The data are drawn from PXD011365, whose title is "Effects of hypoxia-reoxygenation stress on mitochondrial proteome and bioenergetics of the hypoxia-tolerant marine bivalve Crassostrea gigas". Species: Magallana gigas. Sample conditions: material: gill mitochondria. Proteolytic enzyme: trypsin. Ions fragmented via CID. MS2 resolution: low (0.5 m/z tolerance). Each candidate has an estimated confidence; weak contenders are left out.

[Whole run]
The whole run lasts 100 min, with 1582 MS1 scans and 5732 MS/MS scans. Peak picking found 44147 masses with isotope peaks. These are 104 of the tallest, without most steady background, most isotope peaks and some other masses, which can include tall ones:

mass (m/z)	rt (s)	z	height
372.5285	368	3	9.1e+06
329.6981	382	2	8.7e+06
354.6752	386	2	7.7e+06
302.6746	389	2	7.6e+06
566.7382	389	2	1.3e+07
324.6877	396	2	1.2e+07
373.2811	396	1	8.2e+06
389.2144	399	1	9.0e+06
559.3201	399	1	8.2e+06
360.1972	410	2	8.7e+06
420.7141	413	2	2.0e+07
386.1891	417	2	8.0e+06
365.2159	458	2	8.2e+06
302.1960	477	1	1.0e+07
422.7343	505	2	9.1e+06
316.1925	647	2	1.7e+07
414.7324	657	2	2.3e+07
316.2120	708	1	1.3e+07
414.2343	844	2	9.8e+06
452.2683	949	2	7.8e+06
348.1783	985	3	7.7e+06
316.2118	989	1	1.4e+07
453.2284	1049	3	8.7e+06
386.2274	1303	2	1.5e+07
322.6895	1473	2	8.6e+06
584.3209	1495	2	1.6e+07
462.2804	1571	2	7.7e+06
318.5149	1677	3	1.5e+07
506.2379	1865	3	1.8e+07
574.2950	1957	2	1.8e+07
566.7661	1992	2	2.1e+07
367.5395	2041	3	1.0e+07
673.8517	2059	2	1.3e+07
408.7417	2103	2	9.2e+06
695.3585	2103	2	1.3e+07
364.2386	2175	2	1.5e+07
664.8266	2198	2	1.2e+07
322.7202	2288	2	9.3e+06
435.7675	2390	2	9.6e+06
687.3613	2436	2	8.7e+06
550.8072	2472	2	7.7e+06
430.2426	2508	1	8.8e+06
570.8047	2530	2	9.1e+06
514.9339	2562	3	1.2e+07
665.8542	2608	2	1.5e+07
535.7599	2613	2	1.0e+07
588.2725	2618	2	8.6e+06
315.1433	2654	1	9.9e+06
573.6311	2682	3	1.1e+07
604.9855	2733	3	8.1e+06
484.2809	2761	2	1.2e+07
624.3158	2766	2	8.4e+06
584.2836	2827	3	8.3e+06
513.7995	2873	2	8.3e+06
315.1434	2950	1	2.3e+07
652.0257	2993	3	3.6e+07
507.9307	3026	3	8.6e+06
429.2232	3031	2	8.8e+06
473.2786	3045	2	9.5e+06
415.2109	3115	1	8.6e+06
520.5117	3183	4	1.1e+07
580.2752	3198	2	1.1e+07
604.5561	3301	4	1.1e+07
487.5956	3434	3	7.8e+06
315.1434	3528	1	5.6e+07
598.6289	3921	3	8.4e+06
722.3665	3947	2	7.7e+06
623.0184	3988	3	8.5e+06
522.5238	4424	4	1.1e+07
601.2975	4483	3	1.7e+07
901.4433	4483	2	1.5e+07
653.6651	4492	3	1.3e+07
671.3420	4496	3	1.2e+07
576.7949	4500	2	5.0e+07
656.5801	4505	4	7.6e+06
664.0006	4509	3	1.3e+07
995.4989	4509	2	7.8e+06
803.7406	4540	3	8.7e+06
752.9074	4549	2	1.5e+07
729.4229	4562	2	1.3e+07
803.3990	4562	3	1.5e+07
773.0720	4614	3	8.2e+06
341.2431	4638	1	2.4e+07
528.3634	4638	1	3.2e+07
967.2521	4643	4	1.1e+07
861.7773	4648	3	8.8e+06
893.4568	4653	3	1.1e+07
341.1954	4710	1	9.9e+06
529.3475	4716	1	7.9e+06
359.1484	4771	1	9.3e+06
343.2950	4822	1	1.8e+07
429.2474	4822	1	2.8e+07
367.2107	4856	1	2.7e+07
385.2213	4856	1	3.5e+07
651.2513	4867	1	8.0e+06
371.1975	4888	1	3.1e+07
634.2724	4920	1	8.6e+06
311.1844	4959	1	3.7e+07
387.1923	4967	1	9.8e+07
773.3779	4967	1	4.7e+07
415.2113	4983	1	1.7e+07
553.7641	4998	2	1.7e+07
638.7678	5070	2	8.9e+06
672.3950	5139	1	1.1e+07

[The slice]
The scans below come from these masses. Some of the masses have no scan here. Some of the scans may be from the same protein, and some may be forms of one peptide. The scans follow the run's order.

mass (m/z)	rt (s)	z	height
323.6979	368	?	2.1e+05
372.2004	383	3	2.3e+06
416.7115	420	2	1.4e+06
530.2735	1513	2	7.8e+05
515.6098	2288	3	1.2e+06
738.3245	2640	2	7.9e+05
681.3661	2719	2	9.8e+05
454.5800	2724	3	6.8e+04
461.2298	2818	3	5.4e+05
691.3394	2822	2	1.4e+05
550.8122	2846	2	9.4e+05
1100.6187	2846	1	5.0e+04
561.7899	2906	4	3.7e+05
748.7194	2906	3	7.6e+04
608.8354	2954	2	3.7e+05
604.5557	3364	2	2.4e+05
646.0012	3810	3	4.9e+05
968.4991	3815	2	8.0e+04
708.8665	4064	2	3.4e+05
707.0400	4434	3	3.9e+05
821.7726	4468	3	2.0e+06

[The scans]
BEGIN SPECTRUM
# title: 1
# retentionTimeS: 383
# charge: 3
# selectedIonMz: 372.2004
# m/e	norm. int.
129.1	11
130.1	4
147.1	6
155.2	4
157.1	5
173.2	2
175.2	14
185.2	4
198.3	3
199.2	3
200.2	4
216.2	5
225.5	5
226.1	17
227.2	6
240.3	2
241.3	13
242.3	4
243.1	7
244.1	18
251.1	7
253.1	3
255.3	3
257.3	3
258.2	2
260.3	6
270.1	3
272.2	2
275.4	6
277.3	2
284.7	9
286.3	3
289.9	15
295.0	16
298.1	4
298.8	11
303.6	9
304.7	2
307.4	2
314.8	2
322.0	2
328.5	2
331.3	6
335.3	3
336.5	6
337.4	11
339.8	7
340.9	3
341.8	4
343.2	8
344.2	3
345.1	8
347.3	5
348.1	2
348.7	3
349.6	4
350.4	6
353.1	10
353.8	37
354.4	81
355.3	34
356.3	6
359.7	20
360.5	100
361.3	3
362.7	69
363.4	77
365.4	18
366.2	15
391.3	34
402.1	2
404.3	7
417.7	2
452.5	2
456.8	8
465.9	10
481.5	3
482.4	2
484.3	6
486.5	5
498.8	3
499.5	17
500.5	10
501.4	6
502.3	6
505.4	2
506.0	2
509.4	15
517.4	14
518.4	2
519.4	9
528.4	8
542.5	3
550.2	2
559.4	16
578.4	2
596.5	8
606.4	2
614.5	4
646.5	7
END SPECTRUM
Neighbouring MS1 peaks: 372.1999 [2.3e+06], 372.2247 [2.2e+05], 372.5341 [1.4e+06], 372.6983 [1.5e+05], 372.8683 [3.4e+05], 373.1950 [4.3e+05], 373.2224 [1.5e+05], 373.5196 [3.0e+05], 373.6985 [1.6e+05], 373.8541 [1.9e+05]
Candidate peptides:
1) SPKPVSQTDR: 0.99
Peak labels: 362.7 b7 2+, 391.3 y3, 509.4 b5, 175.2 y1, 298.8 b6 2+, 353.1 y6 2+, 465.9 y8 2+, 303.6 y5 2+, 519.4 y4, 185.2 b2, 606.4 y5

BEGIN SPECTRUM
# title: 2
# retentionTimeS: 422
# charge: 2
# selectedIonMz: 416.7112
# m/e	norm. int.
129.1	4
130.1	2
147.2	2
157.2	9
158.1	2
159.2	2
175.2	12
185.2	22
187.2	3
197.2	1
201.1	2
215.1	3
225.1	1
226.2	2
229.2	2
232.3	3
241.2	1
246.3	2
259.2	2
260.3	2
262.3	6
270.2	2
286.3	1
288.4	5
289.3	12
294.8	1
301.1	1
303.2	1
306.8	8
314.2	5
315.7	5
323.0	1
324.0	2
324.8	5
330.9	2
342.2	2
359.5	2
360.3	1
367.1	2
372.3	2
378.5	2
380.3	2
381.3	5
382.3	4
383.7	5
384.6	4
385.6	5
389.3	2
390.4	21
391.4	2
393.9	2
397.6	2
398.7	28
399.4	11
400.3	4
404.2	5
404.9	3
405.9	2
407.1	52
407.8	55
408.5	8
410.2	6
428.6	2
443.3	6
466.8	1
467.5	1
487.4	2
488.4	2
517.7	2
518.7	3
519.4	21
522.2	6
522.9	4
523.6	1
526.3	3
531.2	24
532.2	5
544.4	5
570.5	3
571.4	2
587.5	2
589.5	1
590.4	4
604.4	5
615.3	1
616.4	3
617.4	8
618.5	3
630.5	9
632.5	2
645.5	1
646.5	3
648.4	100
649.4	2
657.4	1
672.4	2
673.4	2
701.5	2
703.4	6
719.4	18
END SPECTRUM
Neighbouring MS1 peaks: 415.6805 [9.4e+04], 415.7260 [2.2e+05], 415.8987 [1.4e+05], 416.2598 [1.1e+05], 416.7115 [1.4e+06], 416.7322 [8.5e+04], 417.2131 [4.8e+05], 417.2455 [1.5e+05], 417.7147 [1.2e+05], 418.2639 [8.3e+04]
Candidate peptides:
1) IAEETGGR: 0.99
Peak labels: 648.4 y6, 407.8 precursor-H2O 2+, 185.2 b2, 519.4 y5, 390.4 y4, 719.4 y7, 175.2 y1, 289.3 y3, 630.5 a7 or y6-H2O, 157.2 a2 or y1-H2O, 443.3 b4, 314.2 b3, 544.4 b5, 526.3 b5-H2O, 232.3 y2, 372.3 y4-H2O, 649.4 y6 iso1, 391.4 y4 iso1

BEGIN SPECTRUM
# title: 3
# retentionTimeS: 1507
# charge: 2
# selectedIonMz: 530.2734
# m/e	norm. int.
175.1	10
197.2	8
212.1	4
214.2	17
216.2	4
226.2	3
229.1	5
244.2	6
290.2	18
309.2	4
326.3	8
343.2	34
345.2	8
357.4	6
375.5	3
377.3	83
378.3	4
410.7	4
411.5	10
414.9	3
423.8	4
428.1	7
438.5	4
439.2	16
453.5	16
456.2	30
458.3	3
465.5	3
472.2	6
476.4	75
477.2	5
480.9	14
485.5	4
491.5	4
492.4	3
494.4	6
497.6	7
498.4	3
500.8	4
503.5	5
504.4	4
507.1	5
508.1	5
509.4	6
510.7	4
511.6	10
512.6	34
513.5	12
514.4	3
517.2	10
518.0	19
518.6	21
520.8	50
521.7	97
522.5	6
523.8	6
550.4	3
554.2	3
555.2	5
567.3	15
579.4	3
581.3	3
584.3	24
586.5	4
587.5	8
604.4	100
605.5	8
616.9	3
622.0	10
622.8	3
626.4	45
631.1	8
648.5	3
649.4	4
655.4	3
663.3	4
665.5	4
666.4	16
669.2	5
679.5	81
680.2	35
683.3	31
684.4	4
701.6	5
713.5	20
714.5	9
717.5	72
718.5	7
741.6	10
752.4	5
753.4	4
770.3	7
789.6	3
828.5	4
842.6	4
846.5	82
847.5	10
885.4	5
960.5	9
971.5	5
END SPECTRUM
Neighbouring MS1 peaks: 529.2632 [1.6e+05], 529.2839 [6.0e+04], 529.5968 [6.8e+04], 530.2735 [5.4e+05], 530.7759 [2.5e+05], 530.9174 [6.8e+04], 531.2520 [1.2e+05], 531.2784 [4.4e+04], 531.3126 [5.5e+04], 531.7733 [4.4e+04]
Candidate peptides:
1) VNELQVSDR: 0.99
Peak labels: 604.4 y5, 521.7 precursor-H2O 2+, 377.3 y3, 846.5 y7, 476.4 y4, 717.5 y6, 343.2 b3, 683.3 b6, 456.2 b4, 584.3 b5, 290.2 y2, 214.2 b2, 666.4 b6-NH3, 439.2 b4-NH3, 567.3 b5-NH3, 480.9 y8 2+, 175.1 y1, 847.5 y7 iso1, 960.5 y8, 605.5 y5 iso1, 326.3 b3-NH3, 197.2 b2-NH3, 718.5 y6 iso1, 752.4 b7-H2O, 885.4 b8, 477.2 y4 iso1, 665.5 b6-H2O, 684.4 b6 iso1, 828.5 y7-H2O, 378.3 y3 iso1, 458.3 y4-H2O

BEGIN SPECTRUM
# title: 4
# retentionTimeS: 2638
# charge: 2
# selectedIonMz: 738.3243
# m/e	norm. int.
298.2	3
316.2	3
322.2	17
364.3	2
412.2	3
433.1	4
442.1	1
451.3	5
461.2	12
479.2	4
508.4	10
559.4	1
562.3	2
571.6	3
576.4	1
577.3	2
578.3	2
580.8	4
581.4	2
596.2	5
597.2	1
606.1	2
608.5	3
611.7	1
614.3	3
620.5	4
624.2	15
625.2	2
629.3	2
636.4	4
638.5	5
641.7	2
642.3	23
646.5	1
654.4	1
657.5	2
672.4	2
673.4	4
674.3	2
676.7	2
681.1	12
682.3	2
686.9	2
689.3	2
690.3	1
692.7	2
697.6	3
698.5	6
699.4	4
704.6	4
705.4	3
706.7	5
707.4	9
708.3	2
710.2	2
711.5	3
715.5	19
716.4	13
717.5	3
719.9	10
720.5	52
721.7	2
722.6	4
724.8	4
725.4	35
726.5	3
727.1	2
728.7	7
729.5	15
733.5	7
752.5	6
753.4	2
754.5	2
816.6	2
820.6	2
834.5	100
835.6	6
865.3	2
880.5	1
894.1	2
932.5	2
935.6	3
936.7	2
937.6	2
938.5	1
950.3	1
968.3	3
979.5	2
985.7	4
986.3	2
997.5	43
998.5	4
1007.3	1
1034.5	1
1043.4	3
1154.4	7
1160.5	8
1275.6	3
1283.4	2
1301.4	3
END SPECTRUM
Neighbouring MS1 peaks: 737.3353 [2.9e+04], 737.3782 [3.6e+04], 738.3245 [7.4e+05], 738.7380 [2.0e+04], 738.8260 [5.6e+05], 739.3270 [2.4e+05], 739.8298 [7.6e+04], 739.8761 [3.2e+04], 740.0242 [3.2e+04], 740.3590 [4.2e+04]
Candidate peptides:
1) EADYYTPQGEFR: 0.99
Peak labels: 834.5 y7, 997.5 y8, 725.4 b6-H2O, 642.3 b5, 715.5 y6-H2O, 322.2 y2, 624.2 b5-H2O, 729.5 precursor-H2O 2+, 461.2 b4-H2O, 508.4 y4, 1160.5 y9, 733.5 y6, 1154.4 b10, 835.6 y7 iso1, 580.8 y9 2+, 998.5 y8 iso1, 479.2 b4, 636.4 y5, 968.3 b8, 614.3 a5, 726.5 b6-H2O iso1, 1301.4 b11, 316.2 b3, 298.2 b3-H2O, 1275.6 y10, 625.2 b5-H2O iso1

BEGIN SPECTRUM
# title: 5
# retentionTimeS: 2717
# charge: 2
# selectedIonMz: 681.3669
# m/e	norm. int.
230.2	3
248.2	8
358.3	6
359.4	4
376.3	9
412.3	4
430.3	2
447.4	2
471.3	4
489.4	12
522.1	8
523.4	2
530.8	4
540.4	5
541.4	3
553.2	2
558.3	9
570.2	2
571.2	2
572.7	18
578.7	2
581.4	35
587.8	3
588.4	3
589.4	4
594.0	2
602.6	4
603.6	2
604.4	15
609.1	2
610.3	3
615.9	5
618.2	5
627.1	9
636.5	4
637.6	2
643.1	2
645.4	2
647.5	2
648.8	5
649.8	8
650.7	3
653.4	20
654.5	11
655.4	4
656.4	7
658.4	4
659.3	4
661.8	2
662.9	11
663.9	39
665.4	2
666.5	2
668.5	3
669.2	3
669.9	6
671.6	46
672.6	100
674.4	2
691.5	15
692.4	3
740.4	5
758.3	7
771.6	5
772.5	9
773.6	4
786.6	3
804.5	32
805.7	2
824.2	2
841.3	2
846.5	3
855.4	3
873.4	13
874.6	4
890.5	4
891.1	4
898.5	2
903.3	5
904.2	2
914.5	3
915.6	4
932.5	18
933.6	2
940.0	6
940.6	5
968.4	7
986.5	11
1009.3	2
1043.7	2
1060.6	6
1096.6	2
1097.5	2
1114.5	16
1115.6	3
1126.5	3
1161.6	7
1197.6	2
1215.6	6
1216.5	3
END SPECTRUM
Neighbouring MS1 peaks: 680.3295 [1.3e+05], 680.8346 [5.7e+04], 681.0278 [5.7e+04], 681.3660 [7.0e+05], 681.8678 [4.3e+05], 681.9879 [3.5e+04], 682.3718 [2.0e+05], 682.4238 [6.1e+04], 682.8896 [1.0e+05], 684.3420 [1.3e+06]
Candidate peptides:
1) SLTQQISDLQTK: 0.99
Peak labels: 672.6 precursor-H2O 2+, 671.6 b6, 581.4 y10 2+, 804.5 y7, 653.4 b6-H2O, 932.5 y8, 1114.5 b10, 691.5 y6, 604.4 y5, 873.4 b8, 489.4 y4, 986.5 b9, 558.3 b5, 376.3 y3, 248.2 y2, 758.3 b7, 1161.6 y10, 358.3 y3-H2O, 1060.6 y9, 1215.6 b11, 740.4 b7-H2O, 540.4 b5-H2O, 412.3 b4-H2O, 471.3 y4-H2O, 855.4 b8-H2O, 692.4 y6 iso1, 230.2 y2-H2O, 1216.5 b11 iso1, 914.5 y8-H2O, 1115.6 b10 iso1, 1096.6 b10-H2O, 933.6 y8 iso1, 674.4 y6-NH3

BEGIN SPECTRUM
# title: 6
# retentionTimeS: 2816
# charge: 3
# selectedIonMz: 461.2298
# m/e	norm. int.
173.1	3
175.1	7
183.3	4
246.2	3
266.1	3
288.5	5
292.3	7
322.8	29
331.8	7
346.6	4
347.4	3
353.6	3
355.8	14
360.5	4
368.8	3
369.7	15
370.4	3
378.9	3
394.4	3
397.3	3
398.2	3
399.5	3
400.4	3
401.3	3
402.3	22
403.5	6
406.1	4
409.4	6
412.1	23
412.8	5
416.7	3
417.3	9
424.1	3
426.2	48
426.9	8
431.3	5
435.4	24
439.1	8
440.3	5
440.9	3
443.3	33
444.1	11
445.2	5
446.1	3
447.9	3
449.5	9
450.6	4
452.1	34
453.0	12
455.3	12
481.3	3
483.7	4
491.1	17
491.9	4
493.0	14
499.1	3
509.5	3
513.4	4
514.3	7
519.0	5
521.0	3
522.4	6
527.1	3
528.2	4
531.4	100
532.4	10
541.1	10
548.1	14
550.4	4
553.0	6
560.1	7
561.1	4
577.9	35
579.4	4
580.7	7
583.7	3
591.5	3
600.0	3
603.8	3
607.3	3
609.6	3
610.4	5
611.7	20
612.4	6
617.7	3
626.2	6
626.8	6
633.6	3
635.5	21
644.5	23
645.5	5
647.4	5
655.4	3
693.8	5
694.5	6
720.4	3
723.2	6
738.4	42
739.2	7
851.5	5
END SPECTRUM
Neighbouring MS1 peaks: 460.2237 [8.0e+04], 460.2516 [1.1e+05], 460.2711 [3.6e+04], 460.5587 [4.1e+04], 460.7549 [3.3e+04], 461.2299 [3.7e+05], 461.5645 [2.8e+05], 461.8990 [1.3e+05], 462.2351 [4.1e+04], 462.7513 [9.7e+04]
Candidate peptides:
1) YKADEMIENLR: 0.99
Peak labels: 531.4 y4, 426.2 b7 2+, 738.4 b6, 322.8 y5 2+, 644.5 y5, 402.3 y3, 491.1 b8 2+, 369.7 b6 2+, 548.1 b9 2+, 455.3 precursor-H2O 3+, 532.4 y4 iso1, 417.3 b7-H2O 2+, 175.1 y1, 739.2 b6 iso1, 403.5 y3 iso1, 645.5 y5 iso1, 851.5 b7, 607.3 b5

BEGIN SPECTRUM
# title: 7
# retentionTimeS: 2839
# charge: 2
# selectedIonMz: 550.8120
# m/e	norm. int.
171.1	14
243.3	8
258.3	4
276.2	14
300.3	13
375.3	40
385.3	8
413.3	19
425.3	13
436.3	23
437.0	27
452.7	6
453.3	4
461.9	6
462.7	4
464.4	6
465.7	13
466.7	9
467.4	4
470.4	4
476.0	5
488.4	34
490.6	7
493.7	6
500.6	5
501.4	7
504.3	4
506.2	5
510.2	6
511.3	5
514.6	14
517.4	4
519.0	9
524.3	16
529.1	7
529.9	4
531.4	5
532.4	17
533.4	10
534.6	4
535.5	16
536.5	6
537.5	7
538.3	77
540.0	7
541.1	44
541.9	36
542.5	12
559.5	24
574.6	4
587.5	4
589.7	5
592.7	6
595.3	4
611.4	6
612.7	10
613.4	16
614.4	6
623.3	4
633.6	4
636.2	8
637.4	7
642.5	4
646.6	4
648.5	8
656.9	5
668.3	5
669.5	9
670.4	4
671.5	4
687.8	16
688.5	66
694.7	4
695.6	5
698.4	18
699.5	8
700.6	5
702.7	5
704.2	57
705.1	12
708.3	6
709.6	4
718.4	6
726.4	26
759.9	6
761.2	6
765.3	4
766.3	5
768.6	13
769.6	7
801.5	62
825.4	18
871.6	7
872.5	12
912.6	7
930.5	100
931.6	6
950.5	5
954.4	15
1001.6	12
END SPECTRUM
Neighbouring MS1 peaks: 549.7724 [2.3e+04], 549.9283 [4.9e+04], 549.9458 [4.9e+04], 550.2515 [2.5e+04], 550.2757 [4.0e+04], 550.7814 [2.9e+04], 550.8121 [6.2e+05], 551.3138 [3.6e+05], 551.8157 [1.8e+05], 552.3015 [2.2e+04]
Candidate peptides:
1) VAELEAIVEK: 0.99
Peak labels: 930.5 y8, 688.5 y6, 801.5 y7, 375.3 y3, 488.4 y4, 726.4 b7, 559.5 y5, 413.3 b4, 825.4 b8, 613.4 b6, 524.3 b5-H2O, 954.4 b9, 276.2 y2, 171.1 b2, 465.7 y8 2+, 300.3 b3, 1001.6 y9, 385.3 a4, 912.6 y8-H2O, 931.6 y8 iso1, 614.4 b6 iso1, 595.3 b6-H2O

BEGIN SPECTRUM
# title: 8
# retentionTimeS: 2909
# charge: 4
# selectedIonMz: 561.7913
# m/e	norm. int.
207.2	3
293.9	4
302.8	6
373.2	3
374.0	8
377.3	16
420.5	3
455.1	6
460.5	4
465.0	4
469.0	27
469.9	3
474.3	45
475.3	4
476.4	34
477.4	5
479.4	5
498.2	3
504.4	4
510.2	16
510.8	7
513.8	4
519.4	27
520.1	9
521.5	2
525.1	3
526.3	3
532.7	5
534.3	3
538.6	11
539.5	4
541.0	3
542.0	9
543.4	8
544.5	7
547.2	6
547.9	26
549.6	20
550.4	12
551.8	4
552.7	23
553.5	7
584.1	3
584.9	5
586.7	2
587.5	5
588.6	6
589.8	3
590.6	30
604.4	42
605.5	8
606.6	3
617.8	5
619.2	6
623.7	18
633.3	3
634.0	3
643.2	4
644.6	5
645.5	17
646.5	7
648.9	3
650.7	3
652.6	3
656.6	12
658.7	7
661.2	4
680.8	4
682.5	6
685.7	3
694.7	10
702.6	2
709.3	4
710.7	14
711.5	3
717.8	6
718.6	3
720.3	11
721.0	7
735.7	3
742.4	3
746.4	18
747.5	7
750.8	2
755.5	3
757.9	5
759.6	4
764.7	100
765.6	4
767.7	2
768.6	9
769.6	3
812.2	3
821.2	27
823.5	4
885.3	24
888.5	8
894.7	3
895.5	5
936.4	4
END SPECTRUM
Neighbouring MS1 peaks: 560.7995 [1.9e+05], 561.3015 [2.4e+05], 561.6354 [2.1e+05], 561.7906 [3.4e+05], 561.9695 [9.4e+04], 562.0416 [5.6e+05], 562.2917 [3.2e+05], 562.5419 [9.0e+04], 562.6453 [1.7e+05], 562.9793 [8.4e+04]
Relative to scan 3, this peptide measures about 1184.60 Da heavier. Shared peaks include scan 3's y3, y4 and y5.
Candidate peptides:
1) LKNEGSDLAEKVNELQVSDR: 0.99
Peak labels: 764.7 b14 2+, 604.4 y5, 476.4 y4, 590.6 b16 3+, 821.2 b15 2+, 547.9 b15 3+, 885.3 b16 2+, 623.7 b17 3+, 377.3 y3, 510.2 b14 3+, 694.7 y12 2+, 605.5 y5 iso1, 477.4 y4 iso1

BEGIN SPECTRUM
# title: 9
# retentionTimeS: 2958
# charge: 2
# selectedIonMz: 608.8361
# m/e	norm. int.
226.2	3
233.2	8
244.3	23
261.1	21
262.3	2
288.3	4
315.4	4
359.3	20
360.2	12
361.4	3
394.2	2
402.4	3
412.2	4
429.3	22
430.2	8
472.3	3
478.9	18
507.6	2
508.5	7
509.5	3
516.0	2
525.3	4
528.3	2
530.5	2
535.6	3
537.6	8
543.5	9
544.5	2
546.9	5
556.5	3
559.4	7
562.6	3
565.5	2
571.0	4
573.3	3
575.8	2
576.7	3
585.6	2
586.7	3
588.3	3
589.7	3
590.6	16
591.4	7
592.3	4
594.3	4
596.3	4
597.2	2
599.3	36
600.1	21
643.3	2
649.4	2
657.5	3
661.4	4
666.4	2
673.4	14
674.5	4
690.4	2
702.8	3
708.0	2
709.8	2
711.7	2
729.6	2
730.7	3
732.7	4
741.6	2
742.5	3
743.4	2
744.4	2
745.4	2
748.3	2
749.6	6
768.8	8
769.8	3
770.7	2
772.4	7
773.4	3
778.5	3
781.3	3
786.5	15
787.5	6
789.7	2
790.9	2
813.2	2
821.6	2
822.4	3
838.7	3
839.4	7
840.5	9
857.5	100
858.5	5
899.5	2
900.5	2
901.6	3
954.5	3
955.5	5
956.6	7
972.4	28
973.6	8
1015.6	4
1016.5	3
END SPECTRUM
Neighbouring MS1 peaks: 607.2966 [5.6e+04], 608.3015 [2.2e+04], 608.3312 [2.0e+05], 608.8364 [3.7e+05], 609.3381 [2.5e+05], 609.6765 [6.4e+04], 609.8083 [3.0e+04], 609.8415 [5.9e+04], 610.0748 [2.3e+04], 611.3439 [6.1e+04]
Candidate peptides:
1) AASSLLNSIDPK selected as M+1: 0.99
Peak labels: 857.5 b9, 599.3 precursor-H2O 2+, 972.4 b10, 244.3 y2, 359.3 y3, 786.5 y7, 673.4 y6, 543.5 b6, 840.5 b9-NH3, 973.6 b10 iso1, 559.4 y5, 787.5 y7 iso1, 955.5 b10-NH3, 858.5 b9 iso1, 412.2 b5-H2O, 525.3 b6-H2O, 674.5 y6 iso1, 657.5 b7, 472.3 y4, 899.5 y8, 544.5 b6 iso1

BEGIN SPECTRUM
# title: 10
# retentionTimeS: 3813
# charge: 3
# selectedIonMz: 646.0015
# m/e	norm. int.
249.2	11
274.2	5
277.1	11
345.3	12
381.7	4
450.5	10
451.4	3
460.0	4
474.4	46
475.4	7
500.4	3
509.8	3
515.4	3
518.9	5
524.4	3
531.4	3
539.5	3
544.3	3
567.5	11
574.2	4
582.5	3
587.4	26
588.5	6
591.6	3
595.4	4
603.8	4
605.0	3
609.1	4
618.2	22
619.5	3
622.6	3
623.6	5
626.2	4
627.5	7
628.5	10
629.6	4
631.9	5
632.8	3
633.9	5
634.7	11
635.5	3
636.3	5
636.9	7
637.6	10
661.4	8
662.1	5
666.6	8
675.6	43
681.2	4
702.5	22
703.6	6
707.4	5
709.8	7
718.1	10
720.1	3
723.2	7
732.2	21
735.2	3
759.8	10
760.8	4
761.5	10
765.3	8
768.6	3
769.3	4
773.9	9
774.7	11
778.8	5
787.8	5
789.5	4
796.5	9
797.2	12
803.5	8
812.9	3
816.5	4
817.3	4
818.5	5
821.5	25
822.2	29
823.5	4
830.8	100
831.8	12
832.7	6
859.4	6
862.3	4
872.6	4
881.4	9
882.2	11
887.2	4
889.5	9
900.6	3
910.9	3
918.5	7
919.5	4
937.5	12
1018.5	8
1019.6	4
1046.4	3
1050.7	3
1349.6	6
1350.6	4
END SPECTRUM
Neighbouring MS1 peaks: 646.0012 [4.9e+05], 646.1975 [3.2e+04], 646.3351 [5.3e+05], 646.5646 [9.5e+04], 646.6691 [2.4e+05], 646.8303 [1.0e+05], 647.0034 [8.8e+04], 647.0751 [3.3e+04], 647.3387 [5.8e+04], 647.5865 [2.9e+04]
Candidate peptides:
1) YLLEKEIEDTDIEAVR: 0.99
Peak labels: 830.8 y14 2+, 474.4 y4, 675.6 b11 2+, 587.4 y5, 821.5 y14-H2O 2+, 618.2 b10 2+, 702.5 y6, 732.2 b12 2+, 345.3 y3, 277.1 b2, 567.5 b9 2+, 249.2 a2, 881.4 b15 2+, 796.5 b13 2+, 889.5 b7, 773.9 y13 2+, 803.5 y7, 918.5 y8, 475.4 y4 iso1, 703.6 y6 iso1, 588.5 y5 iso1, 274.2 y2, 919.5 y8 iso1, 460.0 y8 2+, 524.4 y9 2+, 509.8 b8 2+

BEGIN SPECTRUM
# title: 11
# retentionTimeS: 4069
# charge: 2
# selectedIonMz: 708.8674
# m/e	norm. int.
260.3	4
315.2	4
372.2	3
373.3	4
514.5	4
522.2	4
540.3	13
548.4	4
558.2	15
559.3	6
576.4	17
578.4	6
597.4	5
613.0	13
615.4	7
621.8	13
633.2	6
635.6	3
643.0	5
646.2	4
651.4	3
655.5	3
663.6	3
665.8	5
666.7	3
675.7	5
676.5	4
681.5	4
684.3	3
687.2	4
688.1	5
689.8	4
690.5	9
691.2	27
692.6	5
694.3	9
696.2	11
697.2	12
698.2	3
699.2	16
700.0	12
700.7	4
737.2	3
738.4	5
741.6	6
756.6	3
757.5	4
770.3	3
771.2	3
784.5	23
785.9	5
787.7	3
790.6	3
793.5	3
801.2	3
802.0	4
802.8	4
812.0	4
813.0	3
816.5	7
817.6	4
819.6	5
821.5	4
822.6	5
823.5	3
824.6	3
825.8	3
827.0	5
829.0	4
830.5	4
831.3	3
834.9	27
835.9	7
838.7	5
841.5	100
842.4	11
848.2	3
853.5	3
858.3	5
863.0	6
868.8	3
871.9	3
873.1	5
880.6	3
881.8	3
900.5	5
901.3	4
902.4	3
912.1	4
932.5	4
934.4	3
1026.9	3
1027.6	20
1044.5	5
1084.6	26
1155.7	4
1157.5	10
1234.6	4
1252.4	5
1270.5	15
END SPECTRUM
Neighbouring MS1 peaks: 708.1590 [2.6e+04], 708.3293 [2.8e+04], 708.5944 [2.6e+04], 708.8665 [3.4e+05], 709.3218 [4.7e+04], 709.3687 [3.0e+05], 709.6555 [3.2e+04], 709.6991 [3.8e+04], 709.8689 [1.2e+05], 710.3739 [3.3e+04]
Candidate peptides:
1) SSSAGWGPQWLLK: 0.99
Peak labels: 841.5 y7, 1084.6 y9, 784.5 y6, 1027.6 y8, 576.4 b6, 558.2 b6-H2O, 1270.5 b12, 621.8 y11 2+, 613.0 y11-H2O 2+, 842.4 y7 iso1, 1157.5 b11, 633.2 b7, 858.3 b9, 1044.5 b10, 315.2 b4-H2O, 373.3 y3, 260.3 y2, 1155.7 y10

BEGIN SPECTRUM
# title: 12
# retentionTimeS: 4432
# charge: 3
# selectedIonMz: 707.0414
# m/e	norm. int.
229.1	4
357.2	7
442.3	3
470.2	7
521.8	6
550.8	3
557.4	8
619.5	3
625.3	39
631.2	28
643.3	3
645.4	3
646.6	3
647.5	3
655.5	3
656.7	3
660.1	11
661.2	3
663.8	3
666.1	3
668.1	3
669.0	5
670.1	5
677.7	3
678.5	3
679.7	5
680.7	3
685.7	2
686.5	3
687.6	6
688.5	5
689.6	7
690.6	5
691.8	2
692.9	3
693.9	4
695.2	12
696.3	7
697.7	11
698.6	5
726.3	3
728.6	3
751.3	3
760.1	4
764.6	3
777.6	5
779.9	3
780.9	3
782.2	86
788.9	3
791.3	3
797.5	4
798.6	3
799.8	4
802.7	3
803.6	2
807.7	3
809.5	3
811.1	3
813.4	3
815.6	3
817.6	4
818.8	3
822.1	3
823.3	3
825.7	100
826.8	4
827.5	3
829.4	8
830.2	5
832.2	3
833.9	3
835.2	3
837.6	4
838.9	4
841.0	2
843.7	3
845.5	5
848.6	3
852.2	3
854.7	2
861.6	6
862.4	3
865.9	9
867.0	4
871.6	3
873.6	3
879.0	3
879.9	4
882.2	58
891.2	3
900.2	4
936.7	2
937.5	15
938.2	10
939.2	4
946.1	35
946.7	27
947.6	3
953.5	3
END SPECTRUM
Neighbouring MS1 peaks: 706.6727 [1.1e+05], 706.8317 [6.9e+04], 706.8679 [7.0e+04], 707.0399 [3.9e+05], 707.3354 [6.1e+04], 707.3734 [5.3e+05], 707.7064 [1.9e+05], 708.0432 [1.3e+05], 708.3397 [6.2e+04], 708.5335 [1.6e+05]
Candidate peptides:
1) VEQISPFPYDLVRDEIAK: 0.90
Peak labels: 825.7 y14 2+, 782.2 y13 2+, 882.2 y15 2+, 946.1 y16 2+, 631.2 y16 3+, 937.5 y16-NH3 2+ or y16-H2O 2+, 695.2 b12 2+, 660.1 y11 2+, 470.2 b4, 357.2 b3, 229.1 b2

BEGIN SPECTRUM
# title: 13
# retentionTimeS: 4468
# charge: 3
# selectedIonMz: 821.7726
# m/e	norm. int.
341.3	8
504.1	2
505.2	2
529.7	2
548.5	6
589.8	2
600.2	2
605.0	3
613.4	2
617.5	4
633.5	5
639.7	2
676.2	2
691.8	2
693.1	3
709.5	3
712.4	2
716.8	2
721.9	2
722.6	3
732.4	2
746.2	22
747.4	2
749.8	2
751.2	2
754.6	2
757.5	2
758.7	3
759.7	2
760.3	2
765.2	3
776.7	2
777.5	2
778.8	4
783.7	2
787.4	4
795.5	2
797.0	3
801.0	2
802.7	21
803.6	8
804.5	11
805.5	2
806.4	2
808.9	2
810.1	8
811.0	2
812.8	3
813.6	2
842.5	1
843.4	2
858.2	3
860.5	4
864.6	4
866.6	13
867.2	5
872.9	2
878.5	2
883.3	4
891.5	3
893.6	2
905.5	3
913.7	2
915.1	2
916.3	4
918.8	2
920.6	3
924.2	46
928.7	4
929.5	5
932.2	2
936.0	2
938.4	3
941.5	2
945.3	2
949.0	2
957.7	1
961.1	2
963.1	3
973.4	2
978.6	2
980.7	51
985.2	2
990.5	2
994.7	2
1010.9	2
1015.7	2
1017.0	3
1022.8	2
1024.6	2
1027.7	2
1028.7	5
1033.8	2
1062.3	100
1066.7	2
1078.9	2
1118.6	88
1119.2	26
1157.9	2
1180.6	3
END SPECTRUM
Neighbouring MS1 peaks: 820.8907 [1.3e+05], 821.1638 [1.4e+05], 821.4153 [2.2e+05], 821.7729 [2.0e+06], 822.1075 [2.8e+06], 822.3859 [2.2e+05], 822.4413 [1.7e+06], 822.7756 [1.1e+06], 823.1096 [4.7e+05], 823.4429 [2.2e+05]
Candidate peptides:
1) NILYIDQPQLGLPDREYFLR: 0.99
Peak labels: 1062.3 y17 2+, 1118.6 y18 2+, 980.7 y16 2+, 924.2 y15 2+, 746.2 y18 3+, 802.7 y13 2+, 866.6 y14 2+, 341.3 b3, 633.5 y10 2+, 860.5 b7, 617.5 b5

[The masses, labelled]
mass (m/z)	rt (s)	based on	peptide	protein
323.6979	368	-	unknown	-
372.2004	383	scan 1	SPKPVSQTDR	Dolichyl-diphosphooligosaccharide--protein glycosyltransferase subunit 1 (A0A8W8LRU3)
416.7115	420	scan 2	IAEETGGR	von Willebrand factor A domain-containing protein 7 (A0A8W8N557)
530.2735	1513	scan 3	VNELQVSDR	Dolichyl-diphosphooligosaccharide--protein glycosyltransferase subunit 1 (A0A8W8LRU3)
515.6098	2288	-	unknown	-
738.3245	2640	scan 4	EADYYTPQGEFR	Dolichyl-diphosphooligosaccharide--protein glycosyltransferase subunit STT3A (A0A8W8NHW1)
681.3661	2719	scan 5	SLTQQISDLQTK	Dolichyl-diphosphooligosaccharide--protein glycosyltransferase subunit 1 (A0A8W8LRU3)
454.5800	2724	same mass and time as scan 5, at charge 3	SLTQQISDLQTK	Dolichyl-diphosphooligosaccharide--protein glycosyltransferase subunit 1 (A0A8W8LRU3)
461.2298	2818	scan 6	YKADEMIENLR	Membrane metallo-endopeptidase-like 1 (K1PMQ8)
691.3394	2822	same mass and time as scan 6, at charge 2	YKADEMIENLR	Membrane metallo-endopeptidase-like 1 (K1PMQ8)
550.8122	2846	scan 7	VAELEAIVEK	von Willebrand factor A domain-containing protein 7 (A0A8W8N557)
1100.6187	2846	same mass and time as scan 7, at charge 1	VAELEAIVEK	von Willebrand factor A domain-containing protein 7 (A0A8W8N557)
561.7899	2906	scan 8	LKNEGSDLAEKVNELQVSDR	Dolichyl-diphosphooligosaccharide--protein glycosyltransferase subunit 1 (A0A8W8LRU3)
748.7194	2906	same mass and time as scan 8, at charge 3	LKNEGSDLAEKVNELQVSDR	Dolichyl-diphosphooligosaccharide--protein glycosyltransferase subunit 1 (A0A8W8LRU3)
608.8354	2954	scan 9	AASSLLNSIDPK selected as M+1	Membrane metallo-endopeptidase-like 1 (K1PMQ8)
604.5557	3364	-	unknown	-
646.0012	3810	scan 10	YLLEKEIEDTDIEAVR	Membrane metallo-endopeptidase-like 1 (K1PMQ8)
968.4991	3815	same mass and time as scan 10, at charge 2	YLLEKEIEDTDIEAVR	Membrane metallo-endopeptidase-like 1 (K1PMQ8)
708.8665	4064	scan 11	SSSAGWGPQWLLK	Dolichyl-diphosphooligosaccharide--protein glycosyltransferase subunit STT3A (A0A8W8NHW1)
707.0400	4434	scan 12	VEQISPFPYDLVRDEIAK	2-oxoglutarate dehydrogenase, mitochondrial (A0A8W8HLX2)
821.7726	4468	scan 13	NILYIDQPQLGLPDREYFLR	Membrane metallo-endopeptidase-like 1 (K1PMQ8)

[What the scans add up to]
- Scans 1, 3, 5 and 8: 4 peptides of Dolichyl-diphosphooligosaccharide--protein glycosyltransferase subunit 1 (A0A8W8LRU3, Magallana gigas). These scans cover residues 182-191 and 519-550 of its 602 residues.
- Scans 2 and 7: 2 peptides of von Willebrand factor A domain-containing protein 7 (A0A8W8N557, Magallana gigas). These scans cover residues 495-502 and 508-517 of its 1004 residues.
- Scans 4 and 11: 2 peptides of Dolichyl-diphosphooligosaccharide--protein glycosyltransferase subunit STT3A (A0A8W8NHW1, Magallana gigas). These scans cover residues 3-15 and 622-633 of its 710 residues.
- Scans 6, 9, 10 and 13: 4 peptides of Membrane metallo-endopeptidase-like 1 (CGI_10019674, K1PMQ8, Magallana gigas). These scans cover residues 96-107, 151-166, 244-263 and 456-466 of its 817 residues.